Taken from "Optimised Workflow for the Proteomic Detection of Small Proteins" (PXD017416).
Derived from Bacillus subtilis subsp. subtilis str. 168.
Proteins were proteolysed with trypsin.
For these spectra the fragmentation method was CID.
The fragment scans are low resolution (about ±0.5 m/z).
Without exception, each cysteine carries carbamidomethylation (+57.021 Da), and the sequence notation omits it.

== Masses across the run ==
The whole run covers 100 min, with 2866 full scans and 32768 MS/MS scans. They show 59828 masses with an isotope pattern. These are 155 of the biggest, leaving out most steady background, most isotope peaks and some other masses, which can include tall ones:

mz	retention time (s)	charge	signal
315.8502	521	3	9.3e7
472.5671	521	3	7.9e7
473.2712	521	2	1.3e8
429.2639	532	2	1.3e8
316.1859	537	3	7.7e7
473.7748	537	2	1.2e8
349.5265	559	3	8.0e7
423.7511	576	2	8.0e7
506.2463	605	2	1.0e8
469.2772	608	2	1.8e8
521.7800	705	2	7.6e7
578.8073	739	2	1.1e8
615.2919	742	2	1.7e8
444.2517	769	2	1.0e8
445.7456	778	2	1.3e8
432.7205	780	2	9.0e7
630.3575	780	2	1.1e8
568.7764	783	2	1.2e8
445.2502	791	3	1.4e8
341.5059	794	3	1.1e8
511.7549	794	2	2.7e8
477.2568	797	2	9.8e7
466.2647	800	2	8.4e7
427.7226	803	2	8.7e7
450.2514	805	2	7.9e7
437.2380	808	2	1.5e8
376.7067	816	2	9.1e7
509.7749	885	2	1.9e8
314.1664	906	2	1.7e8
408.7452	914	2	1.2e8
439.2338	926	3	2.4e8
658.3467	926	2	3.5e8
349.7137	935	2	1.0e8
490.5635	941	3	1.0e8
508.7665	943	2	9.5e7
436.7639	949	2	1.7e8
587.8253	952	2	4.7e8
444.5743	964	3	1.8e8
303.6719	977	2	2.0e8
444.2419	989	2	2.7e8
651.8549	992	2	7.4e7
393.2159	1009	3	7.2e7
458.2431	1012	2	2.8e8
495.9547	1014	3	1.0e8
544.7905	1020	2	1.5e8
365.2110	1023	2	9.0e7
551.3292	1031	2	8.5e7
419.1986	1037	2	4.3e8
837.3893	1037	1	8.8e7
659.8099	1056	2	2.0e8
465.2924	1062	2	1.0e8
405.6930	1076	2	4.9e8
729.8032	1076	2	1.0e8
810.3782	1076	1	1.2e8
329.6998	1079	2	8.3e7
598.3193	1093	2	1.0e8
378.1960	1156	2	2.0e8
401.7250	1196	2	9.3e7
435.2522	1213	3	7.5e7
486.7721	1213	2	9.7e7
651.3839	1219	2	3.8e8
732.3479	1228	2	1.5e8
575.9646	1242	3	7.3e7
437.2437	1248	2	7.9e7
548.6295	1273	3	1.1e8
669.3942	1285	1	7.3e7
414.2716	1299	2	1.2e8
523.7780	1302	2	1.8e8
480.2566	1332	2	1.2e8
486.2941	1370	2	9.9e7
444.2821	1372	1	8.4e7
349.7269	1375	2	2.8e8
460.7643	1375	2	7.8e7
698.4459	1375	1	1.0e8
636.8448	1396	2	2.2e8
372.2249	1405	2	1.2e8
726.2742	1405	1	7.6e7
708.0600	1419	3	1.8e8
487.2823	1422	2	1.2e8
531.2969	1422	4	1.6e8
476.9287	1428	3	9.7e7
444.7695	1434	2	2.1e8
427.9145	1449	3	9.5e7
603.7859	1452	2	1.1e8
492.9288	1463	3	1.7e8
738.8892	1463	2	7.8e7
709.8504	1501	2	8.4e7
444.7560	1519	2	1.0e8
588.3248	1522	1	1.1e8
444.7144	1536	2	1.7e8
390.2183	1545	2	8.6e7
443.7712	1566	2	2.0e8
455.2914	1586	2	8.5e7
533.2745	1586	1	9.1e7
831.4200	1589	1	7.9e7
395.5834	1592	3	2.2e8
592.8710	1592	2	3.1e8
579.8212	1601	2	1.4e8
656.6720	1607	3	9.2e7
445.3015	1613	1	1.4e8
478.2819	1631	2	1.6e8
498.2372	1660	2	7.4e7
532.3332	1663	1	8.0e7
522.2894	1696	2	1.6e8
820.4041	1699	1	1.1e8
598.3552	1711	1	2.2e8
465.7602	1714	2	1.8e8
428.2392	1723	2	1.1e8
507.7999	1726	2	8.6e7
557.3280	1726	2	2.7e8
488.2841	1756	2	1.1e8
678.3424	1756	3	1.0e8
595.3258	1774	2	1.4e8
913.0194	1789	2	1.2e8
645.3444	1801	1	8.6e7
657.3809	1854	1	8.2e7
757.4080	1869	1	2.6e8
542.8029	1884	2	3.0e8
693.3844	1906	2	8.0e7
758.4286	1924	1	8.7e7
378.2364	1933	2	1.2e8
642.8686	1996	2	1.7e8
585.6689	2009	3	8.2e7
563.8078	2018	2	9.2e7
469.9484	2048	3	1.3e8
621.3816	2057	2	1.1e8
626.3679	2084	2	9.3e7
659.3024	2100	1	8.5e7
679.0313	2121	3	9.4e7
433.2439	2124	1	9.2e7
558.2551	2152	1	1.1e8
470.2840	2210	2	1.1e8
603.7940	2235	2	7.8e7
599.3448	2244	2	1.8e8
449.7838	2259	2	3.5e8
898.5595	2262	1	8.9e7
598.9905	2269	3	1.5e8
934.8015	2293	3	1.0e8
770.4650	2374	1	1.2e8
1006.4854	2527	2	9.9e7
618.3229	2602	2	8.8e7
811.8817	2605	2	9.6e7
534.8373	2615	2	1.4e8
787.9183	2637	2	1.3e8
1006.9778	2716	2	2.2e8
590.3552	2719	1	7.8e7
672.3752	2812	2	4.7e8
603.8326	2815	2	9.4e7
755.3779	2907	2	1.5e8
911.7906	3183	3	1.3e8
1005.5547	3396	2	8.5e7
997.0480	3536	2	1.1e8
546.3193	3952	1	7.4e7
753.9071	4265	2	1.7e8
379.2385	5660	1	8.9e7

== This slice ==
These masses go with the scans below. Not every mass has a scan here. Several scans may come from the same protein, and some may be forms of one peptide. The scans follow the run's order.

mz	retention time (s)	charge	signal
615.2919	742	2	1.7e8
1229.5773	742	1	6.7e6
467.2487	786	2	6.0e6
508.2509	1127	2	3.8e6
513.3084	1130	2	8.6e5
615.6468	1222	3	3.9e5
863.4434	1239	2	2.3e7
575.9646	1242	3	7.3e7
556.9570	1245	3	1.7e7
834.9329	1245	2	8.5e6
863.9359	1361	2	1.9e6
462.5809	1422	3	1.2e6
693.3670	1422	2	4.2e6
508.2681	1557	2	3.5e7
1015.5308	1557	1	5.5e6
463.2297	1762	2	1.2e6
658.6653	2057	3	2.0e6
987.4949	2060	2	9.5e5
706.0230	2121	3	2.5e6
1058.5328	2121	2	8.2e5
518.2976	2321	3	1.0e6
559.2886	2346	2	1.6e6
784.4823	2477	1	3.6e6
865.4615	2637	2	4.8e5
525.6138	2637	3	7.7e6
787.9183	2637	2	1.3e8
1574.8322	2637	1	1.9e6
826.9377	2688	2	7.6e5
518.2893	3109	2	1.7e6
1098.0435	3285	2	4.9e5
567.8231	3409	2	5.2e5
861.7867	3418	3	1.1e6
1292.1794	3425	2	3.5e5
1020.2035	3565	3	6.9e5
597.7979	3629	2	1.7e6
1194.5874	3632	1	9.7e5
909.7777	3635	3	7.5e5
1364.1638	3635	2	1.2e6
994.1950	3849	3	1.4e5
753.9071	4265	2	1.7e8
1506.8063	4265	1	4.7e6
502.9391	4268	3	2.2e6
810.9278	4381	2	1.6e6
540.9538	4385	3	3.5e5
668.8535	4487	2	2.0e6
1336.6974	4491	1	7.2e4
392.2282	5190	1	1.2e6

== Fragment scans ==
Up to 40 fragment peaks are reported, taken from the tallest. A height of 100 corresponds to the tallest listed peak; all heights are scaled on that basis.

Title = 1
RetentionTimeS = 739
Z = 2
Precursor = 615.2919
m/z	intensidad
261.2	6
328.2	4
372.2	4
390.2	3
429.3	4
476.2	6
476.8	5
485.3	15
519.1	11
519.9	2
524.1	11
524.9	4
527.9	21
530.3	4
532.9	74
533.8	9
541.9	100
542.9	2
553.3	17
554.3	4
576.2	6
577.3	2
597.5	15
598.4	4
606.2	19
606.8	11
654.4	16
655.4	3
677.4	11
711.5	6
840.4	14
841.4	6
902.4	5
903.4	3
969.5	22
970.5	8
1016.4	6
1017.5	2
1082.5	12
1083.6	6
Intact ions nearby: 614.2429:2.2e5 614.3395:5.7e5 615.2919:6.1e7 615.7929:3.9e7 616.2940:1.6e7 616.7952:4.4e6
Marked peaks: 261.2 = y2; 390.2 = y3; 519.1 = y4; 576.2 = y5; 677.4 = y6; 902.4 = y8; 1016.4 = y9; 328.2 = b3; 553.3 = b5; 654.4 = b6; 711.5 = b7; 840.4 = b8; 969.5 = b9; 485.3 = b9²⁺; 1082.5 = b10; 541.9 = b10²⁺; 372.2 = y3-H2O; 532.9 = b10-H2O²⁺; 606.2 = precursor-H2O²⁺; 519.9 = y4 isotope; 554.3 = b5 isotope; 577.3 = y5 isotope; 655.4 = b6 isotope; 841.4 = b8 isotope; 903.4 = y8 isotope; 970.5 = b9 isotope; 1017.5 = y9 isotope; 1083.6 = b10 isotope
Best candidate: GRNPQTGEEIE - 99%

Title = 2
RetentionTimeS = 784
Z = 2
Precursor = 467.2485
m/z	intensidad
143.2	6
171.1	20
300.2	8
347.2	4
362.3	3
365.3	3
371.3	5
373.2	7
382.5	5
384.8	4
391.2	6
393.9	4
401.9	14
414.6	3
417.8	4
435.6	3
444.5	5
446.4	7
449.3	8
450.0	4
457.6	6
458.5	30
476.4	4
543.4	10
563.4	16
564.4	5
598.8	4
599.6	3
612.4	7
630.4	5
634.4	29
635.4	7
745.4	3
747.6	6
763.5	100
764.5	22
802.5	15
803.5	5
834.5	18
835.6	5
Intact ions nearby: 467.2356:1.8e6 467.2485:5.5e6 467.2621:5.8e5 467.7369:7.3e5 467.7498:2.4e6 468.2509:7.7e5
Marked peaks: 347.2 = y3; 476.4 = y4; 563.4 = y5; 634.4 = y6; 763.5 = y7; 382.5 = y7²⁺; 834.5 = y8; 417.8 = y8²⁺; 171.1 = b2; 300.2 = b3; 371.3 = b4; 745.4 = y7-H2O; 143.2 = a2; 458.5 = precursor-H2O²⁺; 564.4 = y5 isotope; 635.4 = y6 isotope; 764.5 = y7 isotope; 835.6 = y8 isotope
Best candidate: VAEASELSK - 99%

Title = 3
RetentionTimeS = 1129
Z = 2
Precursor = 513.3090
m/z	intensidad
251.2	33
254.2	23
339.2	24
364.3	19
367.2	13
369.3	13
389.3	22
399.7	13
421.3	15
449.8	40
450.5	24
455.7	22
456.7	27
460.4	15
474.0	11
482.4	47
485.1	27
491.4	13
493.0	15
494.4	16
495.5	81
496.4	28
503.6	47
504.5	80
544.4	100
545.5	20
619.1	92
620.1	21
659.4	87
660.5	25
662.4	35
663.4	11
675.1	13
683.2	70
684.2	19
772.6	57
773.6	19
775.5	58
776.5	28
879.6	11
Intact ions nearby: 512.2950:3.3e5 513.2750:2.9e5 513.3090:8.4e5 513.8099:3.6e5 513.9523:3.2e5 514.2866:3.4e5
Marked peaks: 544.4 = y5; 659.4 = y6; 772.6 = y7; 485.1 = y9²⁺; 254.2 = b3; 367.2 = b4; 482.4 = b5; 879.6 = b9; 339.2 = a4; 504.5 = precursor-H2O²⁺; 545.5 = y5 isotope; 660.5 = y6 isotope; 773.6 = y7 isotope
Best candidate: GPVIN[+0.9840]GLARK - 98%

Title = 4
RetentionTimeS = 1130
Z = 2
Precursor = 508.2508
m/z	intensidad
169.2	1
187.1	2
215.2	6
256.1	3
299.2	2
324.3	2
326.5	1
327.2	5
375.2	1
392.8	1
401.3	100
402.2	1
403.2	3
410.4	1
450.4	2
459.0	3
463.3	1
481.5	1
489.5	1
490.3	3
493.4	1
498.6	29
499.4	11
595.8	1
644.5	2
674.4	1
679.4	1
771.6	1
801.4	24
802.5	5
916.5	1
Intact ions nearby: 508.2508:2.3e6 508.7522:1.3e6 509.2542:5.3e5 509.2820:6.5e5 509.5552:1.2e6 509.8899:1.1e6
Marked peaks: 801.4 = y7; 401.3 = y7²⁺; 459.0 = y8²⁺; 215.2 = b2; 802.5 = y7 isotope
Best candidate: VDPEEVAEK - 40%

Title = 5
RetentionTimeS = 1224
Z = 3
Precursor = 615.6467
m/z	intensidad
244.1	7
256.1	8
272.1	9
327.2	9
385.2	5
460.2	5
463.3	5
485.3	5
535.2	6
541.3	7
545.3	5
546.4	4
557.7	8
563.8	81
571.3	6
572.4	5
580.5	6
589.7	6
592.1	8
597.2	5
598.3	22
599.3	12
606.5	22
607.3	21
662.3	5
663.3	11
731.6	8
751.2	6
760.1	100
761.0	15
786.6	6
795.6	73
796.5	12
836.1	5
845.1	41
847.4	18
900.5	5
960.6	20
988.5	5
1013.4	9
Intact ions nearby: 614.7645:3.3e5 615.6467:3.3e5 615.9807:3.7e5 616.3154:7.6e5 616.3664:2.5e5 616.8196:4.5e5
Marked peaks: 663.3 = y6; 760.1 = y14²⁺; 795.6 = y15²⁺; 845.1 = y16²⁺; 563.8 = y16³⁺; 256.1 = b3; 327.2 = b4; 592.1 = b12²⁺; 571.3 = a7
Best candidate: GVVAGSKPEDELQETSAK - 90%

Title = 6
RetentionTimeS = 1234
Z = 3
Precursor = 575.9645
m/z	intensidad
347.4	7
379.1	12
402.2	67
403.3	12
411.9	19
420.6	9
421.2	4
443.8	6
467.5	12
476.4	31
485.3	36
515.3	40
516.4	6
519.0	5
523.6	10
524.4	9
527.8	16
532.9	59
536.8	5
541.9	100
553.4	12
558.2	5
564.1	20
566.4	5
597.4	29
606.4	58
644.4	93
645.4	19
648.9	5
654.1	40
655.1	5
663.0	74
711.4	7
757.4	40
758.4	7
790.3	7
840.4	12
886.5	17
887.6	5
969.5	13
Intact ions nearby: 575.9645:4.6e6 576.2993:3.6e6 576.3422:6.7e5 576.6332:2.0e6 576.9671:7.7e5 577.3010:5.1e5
Compared with scan 1, the neutral mass is about 496.30 Da heavier. The peaks in common include that scan's b5, b8, b9, b9²⁺ and b10²⁺. Shifted by that mass: scan 1's y2 to 757.4 (y7 here), y3 to 886.5 (y8 here).
Marked peaks: 402.2 = y4; 515.3 = y5; 644.4 = y6; 757.4 = y7; 379.1 = y7²⁺; 886.5 = y8; 443.8 = y8²⁺; 536.8 = y10²⁺; 553.4 = b5; 840.4 = b8; 420.6 = b8²⁺; 969.5 = b9; 485.3 = b9²⁺; 541.9 = b10²⁺; 606.4 = b11²⁺; 663.0 = b12²⁺; 790.3 = b15²⁺; 527.8 = y10-H2O²⁺; 411.9 = b8-H2O²⁺; 476.4 = b9-H2O²⁺; 532.9 = b10-H2O²⁺; 597.4 = b11-H2O²⁺; 654.1 = b12-H2O²⁺; 403.3 = y4 isotope; 516.4 = y5 isotope; 645.4 = y6 isotope; 758.4 = y7 isotope; 887.6 = y8 isotope
Best candidate: GRNPQTGEEIEIPASK - 99%

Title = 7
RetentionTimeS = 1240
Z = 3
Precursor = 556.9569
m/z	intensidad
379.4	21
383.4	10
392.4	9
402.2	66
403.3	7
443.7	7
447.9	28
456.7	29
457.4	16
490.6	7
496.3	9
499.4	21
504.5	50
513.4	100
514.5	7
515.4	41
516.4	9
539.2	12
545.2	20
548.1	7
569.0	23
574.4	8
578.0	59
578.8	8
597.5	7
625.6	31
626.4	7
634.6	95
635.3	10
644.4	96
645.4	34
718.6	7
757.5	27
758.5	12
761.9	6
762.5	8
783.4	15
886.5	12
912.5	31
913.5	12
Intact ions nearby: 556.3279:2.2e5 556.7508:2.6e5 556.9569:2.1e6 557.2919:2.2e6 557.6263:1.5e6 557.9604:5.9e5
Relative to scan 6, this peptide measures about 57.02 Da lighter. Recurring here: scan 6's y4, y5, y6, y7, y7²⁺, y8 and y8²⁺. Shifted by that mass, divided by the ion's charge: scan 6's b5 to 496.3 (b4 here), b8 to 783.4 (b7 here), b8²⁺ to 392.4 (b7²⁺ here), b9 to 912.5 (b8 here), b9²⁺ to 456.7 (b8²⁺ here).
Marked peaks: 402.2 = y4; 515.4 = y5; 644.4 = y6; 757.5 = y7; 379.4 = y7²⁺; 886.5 = y8; 443.7 = y8²⁺; 496.3 = b4; 597.5 = b5; 783.4 = b7; 392.4 = b7²⁺; 912.5 = b8; 456.7 = b8²⁺; 513.4 = b9²⁺; 578.0 = b10²⁺; 634.6 = b11²⁺; 718.6 = b13²⁺; 761.9 = b14²⁺; 499.4 = y9-H2O²⁺; 383.4 = b7-H2O²⁺; 447.9 = b8-H2O²⁺; 504.5 = b9-H2O²⁺; 569.0 = b10-H2O²⁺; 403.3 = y4 isotope; 516.4 = y5 isotope; 645.4 = y6 isotope; 758.5 = y7 isotope; 913.5 = b8 isotope
Best candidate: RNPQTGEEIEIPASK - 99%

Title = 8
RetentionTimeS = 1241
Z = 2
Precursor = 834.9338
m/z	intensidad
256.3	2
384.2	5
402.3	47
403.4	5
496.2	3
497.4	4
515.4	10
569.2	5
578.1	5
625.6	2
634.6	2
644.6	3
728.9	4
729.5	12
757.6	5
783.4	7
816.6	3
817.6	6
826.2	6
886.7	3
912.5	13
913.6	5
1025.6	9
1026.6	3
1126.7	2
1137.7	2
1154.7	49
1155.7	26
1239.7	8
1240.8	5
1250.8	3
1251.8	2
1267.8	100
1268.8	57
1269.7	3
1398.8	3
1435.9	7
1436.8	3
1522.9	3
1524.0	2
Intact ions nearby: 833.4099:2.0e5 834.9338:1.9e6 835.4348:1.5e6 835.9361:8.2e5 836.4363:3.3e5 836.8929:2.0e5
Same neutral mass as scan 7, in a different charge state and at about the same time. Shared peaks include scan 7's b7, b8, y4, y5, y6, y7 and y8.
Marked peaks: 402.3 = y4; 515.4 = y5; 644.6 = y6; 757.6 = y7; 886.7 = y8; 1398.8 = y13; 783.4 = b7; 912.5 = b8; 1025.6 = b9; 1154.7 = b10; 1267.8 = b11; 1435.9 = b13; 1522.9 = b14; 384.2 = y4-H2O; 497.4 = y5-H2O; 1137.7 = b10-NH3; 1250.8 = b11-NH3; 1126.7 = a10; 1239.7 = a11; 826.2 = precursor-H2O²⁺; 403.4 = y4 isotope; 913.6 = b8 isotope; 1026.6 = b9 isotope; 1251.8 = b11-NH3 isotope; 1268.8 = b11 isotope; 1436.8 = b13 isotope; 1524.0 = b14 isotope
Best candidate: RNPQTGEEIEIPASK - 99%

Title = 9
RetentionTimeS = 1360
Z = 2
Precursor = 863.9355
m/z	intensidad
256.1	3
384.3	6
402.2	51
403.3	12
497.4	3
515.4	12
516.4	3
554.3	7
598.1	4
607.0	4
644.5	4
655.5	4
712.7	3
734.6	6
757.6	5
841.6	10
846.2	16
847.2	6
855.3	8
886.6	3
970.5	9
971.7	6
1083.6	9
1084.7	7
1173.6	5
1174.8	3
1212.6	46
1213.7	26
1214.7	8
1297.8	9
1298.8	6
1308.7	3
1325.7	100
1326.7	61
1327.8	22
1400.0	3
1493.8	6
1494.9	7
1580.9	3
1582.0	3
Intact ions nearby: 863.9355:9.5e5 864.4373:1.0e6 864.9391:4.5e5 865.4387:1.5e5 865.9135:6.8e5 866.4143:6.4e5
Against scan 6, the neutral mass is about 0.98 Da heavier. Recurring here: scan 6's y4, y5, y6, y7 and y8.
Marked peaks: 402.2 = y4; 515.4 = y5; 644.5 = y6; 757.6 = y7; 886.6 = y8; 1173.6 = y11; 554.3 = b5; 655.5 = b6; 841.6 = b8; 970.5 = b9; 1083.6 = b10; 1212.6 = b11; 607.0 = b11²⁺; 1325.7 = b12; 1493.8 = b14; 1580.9 = b15; 384.3 = y4-H2O; 497.4 = y5-H2O; 1308.7 = b12-NH3; 1297.8 = a12; 403.3 = y4 isotope; 516.4 = y5 isotope; 971.7 = b9 isotope; 1084.7 = b10 isotope; 1174.8 = y11 isotope; 1213.7 = b11 isotope; 1326.7 = b12 isotope; 1582.0 = b15 isotope
Best candidate: GRNPQ[+0.9840]TGEEIEIPASK - 70% / GRN[+0.9840]PQTGEEIEIPASK - 25%
Same sequence; the site is what is uncertain.

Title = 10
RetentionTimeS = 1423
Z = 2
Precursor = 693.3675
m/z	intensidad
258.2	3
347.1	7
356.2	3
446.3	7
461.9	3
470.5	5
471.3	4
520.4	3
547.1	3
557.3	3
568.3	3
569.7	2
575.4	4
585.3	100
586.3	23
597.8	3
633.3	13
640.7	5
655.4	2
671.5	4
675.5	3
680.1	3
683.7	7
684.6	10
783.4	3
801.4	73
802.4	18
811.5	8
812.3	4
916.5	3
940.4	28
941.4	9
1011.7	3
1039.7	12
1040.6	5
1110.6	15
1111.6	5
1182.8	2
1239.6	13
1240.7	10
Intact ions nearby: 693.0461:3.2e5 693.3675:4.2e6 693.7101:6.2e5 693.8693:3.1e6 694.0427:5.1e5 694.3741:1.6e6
Marked peaks: 347.1 = y3; 446.3 = y4; 575.4 = y5; 801.4 = y7; 916.5 = y8; 470.5 = b4; 585.3 = b5; 811.5 = b7; 940.4 = b8; 1039.7 = b9; 1110.6 = b10; 1239.6 = b11; 258.2 = y2-H2O; 783.4 = y7-H2O; 568.3 = b5-NH3; 684.6 = precursor-H2O²⁺; 586.3 = b5 isotope; 802.4 = y7 isotope; 812.3 = b7 isotope; 941.4 = b8 isotope; 1040.6 = b9 isotope; 1111.6 = b10 isotope; 1240.7 = b11 isotope
Best candidate: RITVDPEEVAEK - 99%

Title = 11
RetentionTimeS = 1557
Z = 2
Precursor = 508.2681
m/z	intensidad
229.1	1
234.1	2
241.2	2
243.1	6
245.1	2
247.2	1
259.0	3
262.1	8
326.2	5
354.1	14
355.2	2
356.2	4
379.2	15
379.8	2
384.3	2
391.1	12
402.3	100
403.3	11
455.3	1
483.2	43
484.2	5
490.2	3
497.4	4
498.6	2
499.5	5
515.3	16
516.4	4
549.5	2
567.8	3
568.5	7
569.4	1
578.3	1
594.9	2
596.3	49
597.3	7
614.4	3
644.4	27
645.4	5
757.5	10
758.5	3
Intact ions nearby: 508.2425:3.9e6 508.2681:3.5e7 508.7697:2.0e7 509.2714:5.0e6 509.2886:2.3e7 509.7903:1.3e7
Compared with scan 7, the neutral mass is about 653.33 Da lighter. The peaks in common include scan 7's y4, y5, y6, y7 and y7²⁺. Moved by the same mass: that scan's b8 to 259.0 (b2 here).
Marked peaks: 234.1 = y2; 402.3 = y4; 515.3 = y5; 644.4 = y6; 757.5 = y7; 379.2 = y7²⁺; 259.0 = b2; 614.4 = b5; 497.4 = y5-H2O; 241.2 = b2-H2O; 354.1 = b3-H2O; 483.2 = b4-H2O; 596.3 = b5-H2O; 499.5 = precursor-H2O²⁺; 355.2 = b3-H2O isotope; 403.3 = y4 isotope; 484.2 = b4-H2O isotope; 516.4 = y5 isotope; 597.3 = b5-H2O isotope; 645.4 = y6 isotope; 758.5 = y7 isotope
Best candidate: EEIEIPASK - 99%

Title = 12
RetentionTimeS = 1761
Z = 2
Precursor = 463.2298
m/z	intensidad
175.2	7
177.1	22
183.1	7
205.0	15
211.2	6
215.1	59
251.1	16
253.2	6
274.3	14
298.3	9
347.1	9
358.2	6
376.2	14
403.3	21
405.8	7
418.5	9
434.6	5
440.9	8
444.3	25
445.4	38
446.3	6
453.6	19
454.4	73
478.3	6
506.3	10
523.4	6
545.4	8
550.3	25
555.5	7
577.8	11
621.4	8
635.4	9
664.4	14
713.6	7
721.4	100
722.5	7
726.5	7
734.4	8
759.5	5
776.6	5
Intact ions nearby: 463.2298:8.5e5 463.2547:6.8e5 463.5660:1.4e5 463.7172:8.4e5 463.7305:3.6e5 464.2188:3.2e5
Marked peaks: 175.2 = y1; 274.3 = y2; 403.3 = y3; 550.3 = y4; 664.4 = y5; 721.4 = y6; 205.0 = b2; 376.2 = b4; 523.4 = b5; 358.2 = b4-H2O; 506.3 = b5-NH3; 734.4 = b7-NH3; 177.1 = a2; 454.4 = precursor-H2O²⁺; 722.5 = y6 isotope
Best candidate: GFGNFEVR - 99%

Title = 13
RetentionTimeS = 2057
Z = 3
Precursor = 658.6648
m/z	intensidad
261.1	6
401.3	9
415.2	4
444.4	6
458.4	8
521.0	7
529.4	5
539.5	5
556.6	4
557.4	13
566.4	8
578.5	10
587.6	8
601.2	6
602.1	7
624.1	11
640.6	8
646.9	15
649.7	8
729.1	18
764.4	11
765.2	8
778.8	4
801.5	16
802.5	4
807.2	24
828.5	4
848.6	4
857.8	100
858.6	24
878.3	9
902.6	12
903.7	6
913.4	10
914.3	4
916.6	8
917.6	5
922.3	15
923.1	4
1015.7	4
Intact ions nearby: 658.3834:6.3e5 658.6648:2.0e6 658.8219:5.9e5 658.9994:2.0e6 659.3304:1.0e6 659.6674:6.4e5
Marked peaks: 801.5 = y7; 916.6 = y8; 1015.7 = y9; 729.1 = y13²⁺; 778.8 = y14²⁺; 807.2 = y15²⁺; 857.8 = y16²⁺; 922.3 = y17²⁺; 261.1 = b2; 587.6 = b11²⁺; 557.4 = y5-H2O; 848.6 = y16-H2O²⁺; 521.0 = b10-H2O²⁺; 578.5 = b11-H2O²⁺; 401.3 = b4-H2O or y7²⁺; 802.5 = y7 isotope; 917.6 = y8 isotope
Best candidate: METGVARITVDPEEVAEK - 99%

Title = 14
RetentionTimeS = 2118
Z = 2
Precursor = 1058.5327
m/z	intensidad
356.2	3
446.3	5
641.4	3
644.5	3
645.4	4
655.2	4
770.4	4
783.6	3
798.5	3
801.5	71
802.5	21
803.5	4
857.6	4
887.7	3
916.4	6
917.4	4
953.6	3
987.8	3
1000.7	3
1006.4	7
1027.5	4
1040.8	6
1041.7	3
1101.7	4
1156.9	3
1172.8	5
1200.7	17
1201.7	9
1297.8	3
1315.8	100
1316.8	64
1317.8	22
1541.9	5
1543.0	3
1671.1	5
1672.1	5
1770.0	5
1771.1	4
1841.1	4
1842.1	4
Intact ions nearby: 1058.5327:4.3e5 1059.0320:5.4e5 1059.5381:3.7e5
Against scan 13, the neutral mass is about 142.08 Da heavier. Recurring here: that scan's y7, y8 and y16²⁺.
Marked peaks: 446.3 = y4; 801.5 = y7; 916.4 = y8; 857.6 = y16²⁺; 987.8 = y18²⁺; 887.7 = b9; 1000.7 = b10; 1101.7 = b11; 1200.7 = b12; 1315.8 = b13; 1541.9 = b15; 1671.1 = b16; 1770.0 = b17; 1841.1 = b18; 783.6 = y7-H2O; 1297.8 = b13-H2O; 802.5 = y7 isotope; 917.4 = y8 isotope; 1201.7 = b12 isotope; 1316.8 = b13 isotope; 1543.0 = b15 isotope; 1672.1 = b16 isotope; 1771.1 = b17 isotope; 1842.1 = b18 isotope
Best candidate: AAMETGVARITVDPEEVAEK - 99%

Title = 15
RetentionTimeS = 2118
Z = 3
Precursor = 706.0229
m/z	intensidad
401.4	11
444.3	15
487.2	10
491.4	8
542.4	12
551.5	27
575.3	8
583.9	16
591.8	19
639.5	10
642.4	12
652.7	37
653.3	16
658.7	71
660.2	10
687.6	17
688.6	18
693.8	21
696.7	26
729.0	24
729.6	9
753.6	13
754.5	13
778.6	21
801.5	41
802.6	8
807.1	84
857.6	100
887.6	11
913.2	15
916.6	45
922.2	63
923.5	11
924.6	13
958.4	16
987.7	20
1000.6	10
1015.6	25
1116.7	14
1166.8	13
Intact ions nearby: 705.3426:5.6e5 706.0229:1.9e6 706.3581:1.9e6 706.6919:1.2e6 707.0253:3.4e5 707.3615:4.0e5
Same neutral mass as scan 14, in a different charge state and at about the same time. Shared peaks include that scan's b9, b10, y7, y8, y16²⁺ and y18²⁺.
Marked peaks: 575.3 = y5; 801.5 = y7; 401.4 = y7²⁺; 916.6 = y8; 1015.6 = y9; 1116.7 = y10; 693.8 = y12²⁺; 729.0 = y13²⁺; 778.6 = y14²⁺; 807.1 = y15²⁺; 857.6 = y16²⁺; 922.2 = y17²⁺; 987.7 = y18²⁺; 887.6 = b9; 444.3 = b9²⁺; 1000.6 = b10; 551.5 = b11²⁺; 658.7 = b13²⁺; 642.4 = b7-H2O; 542.4 = b11-H2O²⁺; 802.6 = y7 isotope
Best candidate: AAMETGVARITVDPEEVAEK - 99%

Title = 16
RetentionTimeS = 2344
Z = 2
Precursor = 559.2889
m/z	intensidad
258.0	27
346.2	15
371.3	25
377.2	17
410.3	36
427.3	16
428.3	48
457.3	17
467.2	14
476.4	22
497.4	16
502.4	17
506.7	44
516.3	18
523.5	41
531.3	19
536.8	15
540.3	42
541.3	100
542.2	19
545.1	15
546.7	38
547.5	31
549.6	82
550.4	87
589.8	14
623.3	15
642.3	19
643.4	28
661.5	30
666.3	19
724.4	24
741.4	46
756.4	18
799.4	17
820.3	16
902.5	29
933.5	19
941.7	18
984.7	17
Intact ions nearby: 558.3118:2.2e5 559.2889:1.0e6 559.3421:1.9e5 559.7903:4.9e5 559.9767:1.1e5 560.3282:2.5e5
Marked peaks: 377.2 = y4; 476.4 = y5; 661.5 = y7; 457.3 = b4; 642.3 = b6; 741.4 = b7; 941.7 = b9; 643.4 = y7-H2O; 724.4 = b7-NH3; 550.4 = precursor-H2O²⁺
Best candidate: TELINAVAEAS - 99%

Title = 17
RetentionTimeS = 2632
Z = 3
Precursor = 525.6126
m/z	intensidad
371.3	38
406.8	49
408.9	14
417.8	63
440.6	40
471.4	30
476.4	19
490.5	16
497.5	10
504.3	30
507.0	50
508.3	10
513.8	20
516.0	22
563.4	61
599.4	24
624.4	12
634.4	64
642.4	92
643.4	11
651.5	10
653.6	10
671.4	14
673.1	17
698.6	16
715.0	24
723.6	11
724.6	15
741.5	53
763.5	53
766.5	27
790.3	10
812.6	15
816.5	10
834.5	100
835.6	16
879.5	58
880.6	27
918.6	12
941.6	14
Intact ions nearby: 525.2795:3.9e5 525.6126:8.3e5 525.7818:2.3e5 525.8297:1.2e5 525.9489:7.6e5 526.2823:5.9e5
Compared with scan 16, the neutral mass is about 457.25 Da heavier. Shared peaks include that scan's b6, b7 and b9. Shifted by that mass: scan 16's y4 to 834.5 (y8 here).
Marked peaks: 476.4 = y4; 563.4 = y5; 634.4 = y6; 763.5 = y7; 834.5 = y8; 417.8 = y8²⁺; 673.1 = y13²⁺; 642.4 = b6; 741.5 = b7; 371.3 = b7²⁺; 812.6 = b8; 406.8 = b8²⁺; 941.6 = b9; 471.4 = b9²⁺; 507.0 = b10²⁺; 671.4 = b13²⁺; 715.0 = b14²⁺; 816.5 = y8-H2O; 408.9 = y8-H2O²⁺; 624.4 = b6-H2O; 643.4 = b6 isotope; 835.6 = y8 isotope
Best candidate: TELINAVAEASELSK - 99%

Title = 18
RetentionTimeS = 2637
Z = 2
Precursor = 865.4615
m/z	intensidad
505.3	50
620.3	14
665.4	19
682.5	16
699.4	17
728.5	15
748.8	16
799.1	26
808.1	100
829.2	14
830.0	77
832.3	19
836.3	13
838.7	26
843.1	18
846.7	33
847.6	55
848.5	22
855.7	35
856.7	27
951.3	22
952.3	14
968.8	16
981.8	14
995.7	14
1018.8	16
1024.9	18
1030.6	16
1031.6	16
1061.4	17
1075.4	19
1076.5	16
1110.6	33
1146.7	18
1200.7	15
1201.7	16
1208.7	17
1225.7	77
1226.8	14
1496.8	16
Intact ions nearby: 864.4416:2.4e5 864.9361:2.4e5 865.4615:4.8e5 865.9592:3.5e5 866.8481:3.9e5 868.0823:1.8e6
Marked peaks: 505.3 = y5; 620.3 = y6; 1201.7 = y12; 665.4 = y13²⁺; 808.1 = y16²⁺; 699.4 = b7; 1110.6 = b11; 1225.7 = b12; 1496.8 = b15; 799.1 = y16-H2O²⁺; 682.5 = b7-NH3; 1208.7 = b12-NH3; 1226.8 = b12 isotope
Best candidate: N[+0.9840]GVEQGLARIADGTLSK - 85%

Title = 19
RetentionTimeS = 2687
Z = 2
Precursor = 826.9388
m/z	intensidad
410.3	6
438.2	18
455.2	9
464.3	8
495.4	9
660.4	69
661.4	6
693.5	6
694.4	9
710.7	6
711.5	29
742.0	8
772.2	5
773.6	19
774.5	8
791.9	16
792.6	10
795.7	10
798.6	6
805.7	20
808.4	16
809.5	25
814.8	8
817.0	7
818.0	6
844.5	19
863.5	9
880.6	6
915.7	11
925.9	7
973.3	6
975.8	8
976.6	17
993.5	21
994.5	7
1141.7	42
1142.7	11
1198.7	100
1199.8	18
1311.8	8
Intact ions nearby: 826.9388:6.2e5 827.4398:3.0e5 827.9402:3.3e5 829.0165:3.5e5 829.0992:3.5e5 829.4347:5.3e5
Marked peaks: 464.3 = y4; 660.4 = y6; 773.6 = y7; 844.5 = y8; 915.7 = y9; 1141.7 = y11; 1198.7 = y12; 1311.8 = y13; 742.0 = y15²⁺; 798.6 = y16²⁺; 455.2 = b5; 809.5 = b9; 880.6 = b10; 993.5 = b11; 438.2 = b5-NH3; 495.4 = b6-NH3; 863.5 = b10-NH3; 976.6 = b11-NH3; 661.4 = y6 isotope; 774.5 = y7 isotope; 994.5 = b11 isotope; 1142.7 = y11 isotope; 1199.8 = y12 isotope
Best candidate: GLGNIGPEAALPVMEGK - 99%

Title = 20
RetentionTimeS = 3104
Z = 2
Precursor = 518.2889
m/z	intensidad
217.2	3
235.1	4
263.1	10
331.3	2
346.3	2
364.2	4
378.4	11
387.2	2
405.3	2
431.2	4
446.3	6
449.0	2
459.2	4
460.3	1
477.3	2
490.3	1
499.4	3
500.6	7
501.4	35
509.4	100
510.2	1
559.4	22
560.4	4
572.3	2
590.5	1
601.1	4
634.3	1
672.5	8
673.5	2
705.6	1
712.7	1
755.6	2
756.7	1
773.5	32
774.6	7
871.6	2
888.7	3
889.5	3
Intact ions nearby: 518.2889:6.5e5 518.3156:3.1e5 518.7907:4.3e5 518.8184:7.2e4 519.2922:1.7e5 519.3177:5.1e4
Marked peaks: 331.3 = y3; 446.3 = y4; 559.4 = y5; 672.5 = y6; 773.5 = y7; 888.7 = y8; 263.1 = b2; 364.2 = b3; 477.3 = b4; 889.5 = b8; 378.4 = y7-H2O²⁺; 346.3 = b3-H2O; 459.2 = b4-H2O; 235.1 = a2; 509.4 = precursor-H2O²⁺; 460.3 = b4-H2O isotope; 560.4 = y5 isotope; 673.5 = y6 isotope; 774.6 = y7 isotope
Best candidate: FDTILDALK - 99%

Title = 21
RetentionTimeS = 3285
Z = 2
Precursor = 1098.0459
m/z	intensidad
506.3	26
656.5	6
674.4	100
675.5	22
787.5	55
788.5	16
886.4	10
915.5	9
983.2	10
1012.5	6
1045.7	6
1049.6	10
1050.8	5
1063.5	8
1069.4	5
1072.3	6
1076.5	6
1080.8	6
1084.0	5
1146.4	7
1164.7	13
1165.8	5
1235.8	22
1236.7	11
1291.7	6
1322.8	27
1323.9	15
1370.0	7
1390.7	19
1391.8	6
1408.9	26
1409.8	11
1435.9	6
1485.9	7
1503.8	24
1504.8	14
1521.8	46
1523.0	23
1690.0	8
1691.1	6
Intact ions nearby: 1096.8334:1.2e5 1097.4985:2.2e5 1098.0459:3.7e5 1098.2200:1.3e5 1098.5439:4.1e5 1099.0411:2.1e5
Marked peaks: 506.3 = y4; 674.4 = y6; 787.5 = y7; 886.4 = y8; 1049.6 = y9; 1164.7 = y10; 1235.8 = y11; 1322.8 = y12; 1435.9 = y13; 1408.9 = b13; 1521.8 = b14; 1690.0 = b16; 656.5 = y6-H2O; 1045.7 = y19-H2O²⁺; 1291.7 = b12-H2O; 1390.7 = b13-H2O; 1503.8 = b14-H2O; 675.5 = y6 isotope; 788.5 = y7 isotope; 1050.8 = y9 isotope; 1165.8 = y10 isotope; 1236.7 = y11 isotope; 1323.9 = y12 isotope; 1391.8 = b13-H2O isotope; 1409.8 = b13 isotope; 1504.8 = b14-H2O isotope; 1523.0 = b14 isotope; 1691.1 = b16 isotope
Best candidate: SLVSEDELSADYVIPAPFDK - 90%

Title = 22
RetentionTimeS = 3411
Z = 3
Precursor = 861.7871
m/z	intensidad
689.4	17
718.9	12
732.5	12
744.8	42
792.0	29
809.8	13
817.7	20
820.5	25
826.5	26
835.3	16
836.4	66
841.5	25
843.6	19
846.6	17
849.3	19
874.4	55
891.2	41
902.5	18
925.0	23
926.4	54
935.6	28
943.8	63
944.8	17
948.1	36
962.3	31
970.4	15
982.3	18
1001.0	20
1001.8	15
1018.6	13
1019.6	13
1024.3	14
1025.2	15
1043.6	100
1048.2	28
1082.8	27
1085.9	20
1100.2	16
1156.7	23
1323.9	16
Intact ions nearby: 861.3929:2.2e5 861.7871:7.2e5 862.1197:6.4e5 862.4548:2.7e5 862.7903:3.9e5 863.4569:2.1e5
Marked peaks: 689.4 = y6; 836.4 = y7; 792.0 = y14²⁺; 841.5 = y15²⁺; 926.4 = y17²⁺; 962.3 = y18²⁺; 1043.6 = y19²⁺; 1100.2 = y20²⁺; 1156.7 = y21²⁺; 732.5 = b7; 902.5 = b9; 744.8 = b15²⁺; 874.4 = b17²⁺; 948.1 = b18²⁺
Best candidate: AAELIYAGIVGDTGRFLFPNTTEK - 90%

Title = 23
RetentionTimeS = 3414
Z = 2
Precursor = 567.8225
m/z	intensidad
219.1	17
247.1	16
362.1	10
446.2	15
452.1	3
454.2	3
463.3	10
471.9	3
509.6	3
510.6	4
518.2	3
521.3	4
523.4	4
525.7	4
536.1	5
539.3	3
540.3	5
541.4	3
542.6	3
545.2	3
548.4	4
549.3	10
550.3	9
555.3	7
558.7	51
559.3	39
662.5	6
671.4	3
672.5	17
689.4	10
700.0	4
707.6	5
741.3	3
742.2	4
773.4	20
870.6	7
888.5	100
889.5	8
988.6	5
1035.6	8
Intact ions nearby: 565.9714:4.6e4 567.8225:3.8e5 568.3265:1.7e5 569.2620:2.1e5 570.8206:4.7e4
Compared with scan 20, the neutral mass is about 99.07 Da heavier. Shared peaks include that scan's y4, y5, y6, y7 and y8. Moved by the same mass: that scan's b2 to 362.1 (b3 here), b3 to 463.3 (b4 here), b8 to 988.6 (b9 here).
Marked peaks: 446.2 = y4; 559.3 = y5; 672.5 = y6; 773.4 = y7; 888.5 = y8; 1035.6 = y9; 518.2 = y9²⁺; 247.1 = b2; 362.1 = b3; 463.3 = b4; 689.4 = b6; 988.6 = b9; 870.6 = y8-H2O; 671.4 = b6-H2O; 219.1 = a2; 548.4 = a5; 558.7 = precursor-H2O²⁺; 889.5 = y8 isotope
Best candidate: VFDTILDALK - 99%

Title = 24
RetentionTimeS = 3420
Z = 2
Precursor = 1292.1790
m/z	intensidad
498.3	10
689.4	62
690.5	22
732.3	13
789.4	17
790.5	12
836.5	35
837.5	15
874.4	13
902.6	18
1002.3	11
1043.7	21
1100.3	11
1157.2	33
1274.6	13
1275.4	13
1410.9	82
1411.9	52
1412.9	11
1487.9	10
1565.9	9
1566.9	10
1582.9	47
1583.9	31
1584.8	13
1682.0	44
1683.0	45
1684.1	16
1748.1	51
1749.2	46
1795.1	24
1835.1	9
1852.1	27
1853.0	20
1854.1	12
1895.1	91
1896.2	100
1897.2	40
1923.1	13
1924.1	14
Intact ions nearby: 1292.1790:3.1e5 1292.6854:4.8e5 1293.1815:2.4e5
The same neutral mass as scan 22, in a different charge state and at about the same time. Recurring here: that scan's b7, b9, y6, y7, y19²⁺ and y20²⁺.
Marked peaks: 689.4 = y6; 836.5 = y7; 1410.9 = y12; 1582.9 = y14; 1682.0 = y15; 1795.1 = y16; 1852.1 = y17; 1923.1 = y18; 1043.7 = y19²⁺; 1100.3 = y20²⁺; 498.3 = b5; 732.3 = b7; 789.4 = b8; 902.6 = b9; 1274.6 = b13; 1487.9 = b15; 1748.1 = b17; 1895.1 = b18; 1565.9 = y14-NH3; 1835.1 = y17-NH3; 690.5 = y6 isotope; 837.5 = y7 isotope; 1411.9 = y12 isotope; 1566.9 = y14-NH3 isotope; 1583.9 = y14 isotope; 1683.0 = y15 isotope; 1749.2 = b17 isotope; 1853.0 = y17 isotope; 1896.2 = b18 isotope; 1924.1 = y18 isotope
Best candidate: AAELIYAGIVGDTGRFLFPNTTEK - 99%

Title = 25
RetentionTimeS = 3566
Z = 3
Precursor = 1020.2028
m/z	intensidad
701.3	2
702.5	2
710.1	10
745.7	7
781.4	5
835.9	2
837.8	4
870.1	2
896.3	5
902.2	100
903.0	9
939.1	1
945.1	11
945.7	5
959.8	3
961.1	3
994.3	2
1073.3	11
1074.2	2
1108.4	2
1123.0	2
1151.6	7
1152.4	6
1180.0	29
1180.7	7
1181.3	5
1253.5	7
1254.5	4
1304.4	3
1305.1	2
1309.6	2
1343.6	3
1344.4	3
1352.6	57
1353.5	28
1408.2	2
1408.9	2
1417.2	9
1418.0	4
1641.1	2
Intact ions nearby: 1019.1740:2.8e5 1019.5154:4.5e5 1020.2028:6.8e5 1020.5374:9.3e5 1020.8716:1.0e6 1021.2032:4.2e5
Marked peaks: 837.8 = y14²⁺; 959.8 = y16²⁺; 1073.3 = y18²⁺; 1180.0 = y21²⁺; 1352.6 = y24²⁺; 902.2 = y24³⁺; 1417.2 = y25²⁺; 945.1 = y25³⁺; 1641.1 = b16
Best candidate: LLEPTFGGVNLEDIAAPNCFIIEERLK - 90%

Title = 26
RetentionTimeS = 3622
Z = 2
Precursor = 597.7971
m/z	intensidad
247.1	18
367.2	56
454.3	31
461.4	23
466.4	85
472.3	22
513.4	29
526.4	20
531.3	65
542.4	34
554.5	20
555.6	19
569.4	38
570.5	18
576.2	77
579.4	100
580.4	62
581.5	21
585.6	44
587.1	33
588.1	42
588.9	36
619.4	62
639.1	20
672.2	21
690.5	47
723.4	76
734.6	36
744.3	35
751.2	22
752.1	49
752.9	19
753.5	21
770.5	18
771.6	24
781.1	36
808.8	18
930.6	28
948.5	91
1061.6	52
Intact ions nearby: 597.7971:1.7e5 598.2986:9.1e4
Marked peaks: 247.1 = y2; 461.4 = y4; 576.2 = y5; 723.4 = y6; 472.3 = b5; 619.4 = b6; 948.5 = b9; 1061.6 = b10; 454.3 = b5-H2O; 930.6 = b9-H2O
Best candidate: AVDSVFDTILD - 99%

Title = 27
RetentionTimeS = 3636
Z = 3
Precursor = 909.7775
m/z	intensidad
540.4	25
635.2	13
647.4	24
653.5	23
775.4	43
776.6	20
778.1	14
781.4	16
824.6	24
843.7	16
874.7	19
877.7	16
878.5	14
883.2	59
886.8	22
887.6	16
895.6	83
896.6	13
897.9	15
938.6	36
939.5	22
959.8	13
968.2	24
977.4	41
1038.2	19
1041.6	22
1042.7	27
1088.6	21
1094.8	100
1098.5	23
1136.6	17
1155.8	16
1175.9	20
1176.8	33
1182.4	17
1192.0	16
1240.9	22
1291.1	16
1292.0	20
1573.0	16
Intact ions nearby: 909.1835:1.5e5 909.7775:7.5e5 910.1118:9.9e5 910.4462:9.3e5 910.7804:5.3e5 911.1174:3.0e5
Marked peaks: 540.4 = y4; 653.5 = y5; 781.4 = y6; 895.6 = y7; 1042.7 = y8; 1155.8 = y9; 977.4 = y16²⁺; 647.4 = b6; 775.4 = b7; 938.6 = b8; 843.7 = b15²⁺; 1038.2 = b18²⁺; 1094.8 = b19²⁺; 1240.9 = b21²⁺; 1291.1 = b22²⁺; 886.8 = y15-H2O²⁺; 968.2 = y16-H2O²⁺; 1088.6 = y18-H2O²⁺; 778.1 = b14-H2O²⁺; 776.6 = b7 isotope; 896.6 = y7 isotope; 939.5 = b8 isotope
Best candidate: YAGELIQYPFSSSELFNQLYETK - 90%

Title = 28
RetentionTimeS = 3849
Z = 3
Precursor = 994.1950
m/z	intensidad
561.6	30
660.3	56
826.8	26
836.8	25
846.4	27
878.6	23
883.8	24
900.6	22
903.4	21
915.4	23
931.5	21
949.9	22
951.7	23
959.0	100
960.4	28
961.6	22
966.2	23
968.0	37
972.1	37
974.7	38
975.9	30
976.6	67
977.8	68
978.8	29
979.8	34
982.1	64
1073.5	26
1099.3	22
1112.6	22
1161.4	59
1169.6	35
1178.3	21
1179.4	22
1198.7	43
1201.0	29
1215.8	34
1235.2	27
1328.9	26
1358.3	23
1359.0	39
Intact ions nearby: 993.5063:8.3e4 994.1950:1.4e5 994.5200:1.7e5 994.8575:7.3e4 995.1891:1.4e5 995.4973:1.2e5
Against scan 19, this peptide measures about 1327.70 Da heavier. Recurring here: that scan's y6, y9 and y12.
Marked peaks: 660.3 = y6; 915.4 = y9; 1198.7 = y12; 883.8 = y18²⁺; 1215.8 = b13; 1328.9 = b14; 1161.4 = b25²⁺; 1201.0 = b26-H2O²⁺
Best candidate: GNMVAVVTDGTAVLGLGNIGPEAALPVMEGK - 60%

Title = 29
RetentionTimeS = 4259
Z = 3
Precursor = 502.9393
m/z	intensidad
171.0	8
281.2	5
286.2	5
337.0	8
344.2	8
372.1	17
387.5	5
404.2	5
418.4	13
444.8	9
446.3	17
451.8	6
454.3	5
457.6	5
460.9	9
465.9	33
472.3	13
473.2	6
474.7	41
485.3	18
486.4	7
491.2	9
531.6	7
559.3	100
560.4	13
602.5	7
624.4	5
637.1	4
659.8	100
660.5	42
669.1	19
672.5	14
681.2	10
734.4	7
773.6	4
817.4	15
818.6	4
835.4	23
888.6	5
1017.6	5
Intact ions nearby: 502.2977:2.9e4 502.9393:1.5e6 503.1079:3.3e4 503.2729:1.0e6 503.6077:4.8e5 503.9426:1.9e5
Against scan 26, the neutral mass is about 312.22 Da heavier. Recurring here: that scan's b5. Shifted by that mass: that scan's y2 to 559.3 (y5 here), y4 to 773.6 (y7 here), y5 to 888.6 (y8 here).
Marked peaks: 446.3 = y4; 559.3 = y5; 672.5 = y6; 337.0 = y6²⁺; 773.6 = y7; 387.5 = y7²⁺; 888.6 = y8; 444.8 = y8²⁺; 669.1 = y12²⁺; 171.0 = b2; 286.2 = b3; 472.3 = b5; 734.4 = b7; 835.4 = b8; 418.4 = b8²⁺; 474.7 = b9²⁺; 624.4 = b12²⁺; 681.2 = b13²⁺; 1017.6 = y9-H2O; 659.8 = y12-H2O²⁺; 454.3 = b5-H2O; 817.4 = b8-H2O; 465.9 = b9-H2O²⁺; 560.4 = y5 isotope; 818.6 = b8-H2O isotope
Best candidate: AVDSVFDTILDALK - 99%

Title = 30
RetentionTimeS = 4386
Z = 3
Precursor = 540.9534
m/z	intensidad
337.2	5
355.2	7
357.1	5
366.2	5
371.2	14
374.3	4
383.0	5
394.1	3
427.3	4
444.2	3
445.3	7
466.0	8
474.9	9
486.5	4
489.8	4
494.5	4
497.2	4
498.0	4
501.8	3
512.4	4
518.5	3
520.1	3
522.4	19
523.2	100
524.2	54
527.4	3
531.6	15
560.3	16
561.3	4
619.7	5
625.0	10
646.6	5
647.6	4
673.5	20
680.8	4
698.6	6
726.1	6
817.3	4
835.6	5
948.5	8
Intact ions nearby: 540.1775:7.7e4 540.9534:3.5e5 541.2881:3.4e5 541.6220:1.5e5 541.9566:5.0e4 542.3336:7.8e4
Relative to scan 29, this peptide measures about 114.04 Da heavier. Recurring here: that scan's b8 and b9²⁺. Moved by the same mass, divided by the ion's charge: that scan's y4 to 560.3 (y5 here), y5 to 673.5 (y6 here), y8²⁺ to 501.8 (y9²⁺ here), y12²⁺ to 726.1 (y13²⁺ here).
Marked peaks: 374.3 = y3; 445.3 = y4; 560.3 = y5; 673.5 = y6; 337.2 = y6²⁺; 501.8 = y9²⁺; 625.0 = y11²⁺; 726.1 = y13²⁺; 835.6 = b8; 948.5 = b9; 474.9 = b9²⁺; 531.6 = b10²⁺; 427.3 = y4-H2O; 355.2 = b4-H2O; 466.0 = b9-H2O²⁺; 522.4 = b10-H2O²⁺; 561.3 = y5 isotope
Best candidate: AVDSVFDTILDALKN - 99%

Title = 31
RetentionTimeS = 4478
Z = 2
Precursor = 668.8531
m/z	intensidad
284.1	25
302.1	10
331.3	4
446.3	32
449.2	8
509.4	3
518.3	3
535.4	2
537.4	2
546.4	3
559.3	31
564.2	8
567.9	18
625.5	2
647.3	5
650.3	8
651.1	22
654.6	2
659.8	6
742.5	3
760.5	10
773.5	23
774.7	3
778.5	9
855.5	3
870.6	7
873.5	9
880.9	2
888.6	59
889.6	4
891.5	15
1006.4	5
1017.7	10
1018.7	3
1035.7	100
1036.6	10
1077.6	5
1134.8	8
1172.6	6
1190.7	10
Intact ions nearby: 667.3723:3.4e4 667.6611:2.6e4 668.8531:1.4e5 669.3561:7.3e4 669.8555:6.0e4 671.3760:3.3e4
Against scan 29, this peptide measures about 170.10 Da lighter. Recurring here: that scan's y4, y5, y7 and y8. Moved by the same mass: scan 29's b5 to 302.1 (b3 here), b7 to 564.2 (b5 here).
Marked peaks: 331.3 = y3; 446.3 = y4; 559.3 = y5; 773.5 = y7; 888.6 = y8; 1035.7 = y9; 518.3 = y9²⁺; 1134.8 = y10; 567.9 = y10²⁺; 302.1 = b3; 449.2 = b4; 564.2 = b5; 778.5 = b7; 891.5 = b8; 1006.4 = b9; 1077.6 = b10; 1190.7 = b11; 654.6 = y6-H2O; 870.6 = y8-H2O; 1017.7 = y9-H2O; 509.4 = y9-H2O²⁺; 284.1 = b3-H2O; 546.4 = b5-H2O; 647.3 = b6-H2O; 760.5 = b7-H2O; 873.5 = b8-H2O; 1172.6 = b11-H2O; 659.8 = precursor-H2O²⁺; 774.7 = y7 isotope; 889.6 = y8 isotope; 1036.6 = y9 isotope
Best candidate: DSVFDTILDALK - 99%

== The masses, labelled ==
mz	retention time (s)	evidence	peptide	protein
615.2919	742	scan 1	GRNPQTGEEIE	hbs
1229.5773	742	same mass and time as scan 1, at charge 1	GRNPQTGEEIE	hbs
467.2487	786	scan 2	VAEASELSK	hbs
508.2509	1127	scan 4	VDPEEVAEK (only a guess)	ytsJ, if the peptide is right
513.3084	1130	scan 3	GPVIN[+0.9840]GLARK	nrnA
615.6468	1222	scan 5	GVVAGSKPEDELQETSAK	dhbC
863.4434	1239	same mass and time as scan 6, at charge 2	GRNPQTGEEIEIPASK	hbs
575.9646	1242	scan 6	GRNPQTGEEIEIPASK	hbs
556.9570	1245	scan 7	RNPQTGEEIEIPASK	hbs
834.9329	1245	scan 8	RNPQTGEEIEIPASK	hbs
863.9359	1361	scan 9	GRNPQ[+0.9840]TGEEIEIPASK (site uncertain)	hbs
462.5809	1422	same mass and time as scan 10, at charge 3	RITVDPEEVAEK	ytsJ
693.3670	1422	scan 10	RITVDPEEVAEK	ytsJ
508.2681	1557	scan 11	EEIEIPASK	hbs
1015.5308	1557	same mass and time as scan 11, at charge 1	EEIEIPASK	hbs
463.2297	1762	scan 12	GFGNFEVR	hbs
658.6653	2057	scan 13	METGVARITVDPEEVAEK	ytsJ
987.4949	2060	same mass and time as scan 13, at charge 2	METGVARITVDPEEVAEK	ytsJ
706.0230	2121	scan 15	AAMETGVARITVDPEEVAEK	ytsJ
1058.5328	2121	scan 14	AAMETGVARITVDPEEVAEK	ytsJ
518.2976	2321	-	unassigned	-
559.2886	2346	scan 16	TELINAVAEAS	hbs
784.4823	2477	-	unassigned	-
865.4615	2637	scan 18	N[+0.9840]GVEQGLARIADGTLSK	dhbC
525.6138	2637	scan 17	TELINAVAEASELSK	hbs
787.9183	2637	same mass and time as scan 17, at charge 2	TELINAVAEASELSK	hbs
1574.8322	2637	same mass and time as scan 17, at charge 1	TELINAVAEASELSK	hbs
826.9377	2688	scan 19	GLGNIGPEAALPVMEGK	ytsJ
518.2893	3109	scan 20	FDTILDALK	hbs
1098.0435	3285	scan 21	SLVSEDELSADYVIPAPFDK	ytsJ
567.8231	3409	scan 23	VFDTILDALK	hbs
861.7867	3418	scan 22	AAELIYAGIVGDTGRFLFPNTTEK	nrnA
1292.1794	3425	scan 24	AAELIYAGIVGDTGRFLFPNTTEK	nrnA
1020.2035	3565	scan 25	LLEPTFGGVNLEDIAAPNCFIIEERLK	ytsJ
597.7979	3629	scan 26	AVDSVFDTILD	hbs
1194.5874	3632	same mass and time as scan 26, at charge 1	AVDSVFDTILD	hbs
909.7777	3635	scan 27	YAGELIQYPFSSSELFNQLYETK	nrnA
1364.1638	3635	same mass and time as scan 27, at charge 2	YAGELIQYPFSSSELFNQLYETK	nrnA
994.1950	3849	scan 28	GNMVAVVTDGTAVLGLGNIGPEAALPVMEGK (uncertain)	ytsJ, if the peptide is right
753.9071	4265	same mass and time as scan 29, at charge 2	AVDSVFDTILDALK	hbs
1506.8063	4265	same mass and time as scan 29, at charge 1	AVDSVFDTILDALK	hbs
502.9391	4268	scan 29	AVDSVFDTILDALK	hbs
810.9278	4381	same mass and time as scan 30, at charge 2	AVDSVFDTILDALKN	hbs
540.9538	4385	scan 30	AVDSVFDTILDALKN	hbs
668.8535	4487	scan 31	DSVFDTILDALK	hbs
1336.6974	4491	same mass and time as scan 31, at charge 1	DSVFDTILDALK	hbs
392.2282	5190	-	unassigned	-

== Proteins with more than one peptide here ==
- Scans 1, 2, 6, 7, 8, 9, 11, 12, 16, 17, 20, 23, 26, 29, 30 and 31: 14 peptides of DNA-binding protein HU 1 (hbs, P08821). These scans cover residues 4-18, 24-38, 46-53 and 60-75 of its 92 residues.
- Scans 3, 22, 24 and 27: 3 peptides of Bifunctional oligoribonuclease and PAP phosphatase NrnA (nrnA, O34600). These scans cover residues 145-168, 172-194 and 269-278 of its 313 residues.
- Scans 5 and 18: 2 peptides of Isochorismate synthase DhbC (dhbC, P45744). These scans cover residues 129-145 and 368-385 of its 398 residues.
- Scans 10, 13, 14, 15, 19, 21 and 25: 6 peptides of Bifunctional malic/malolactic enzyme (ytsJ, O34962). These scans cover residues 75-91, 122-148, 350-369 and 382-401 of its 410 residues. Scans 4 and 28 may belong here too.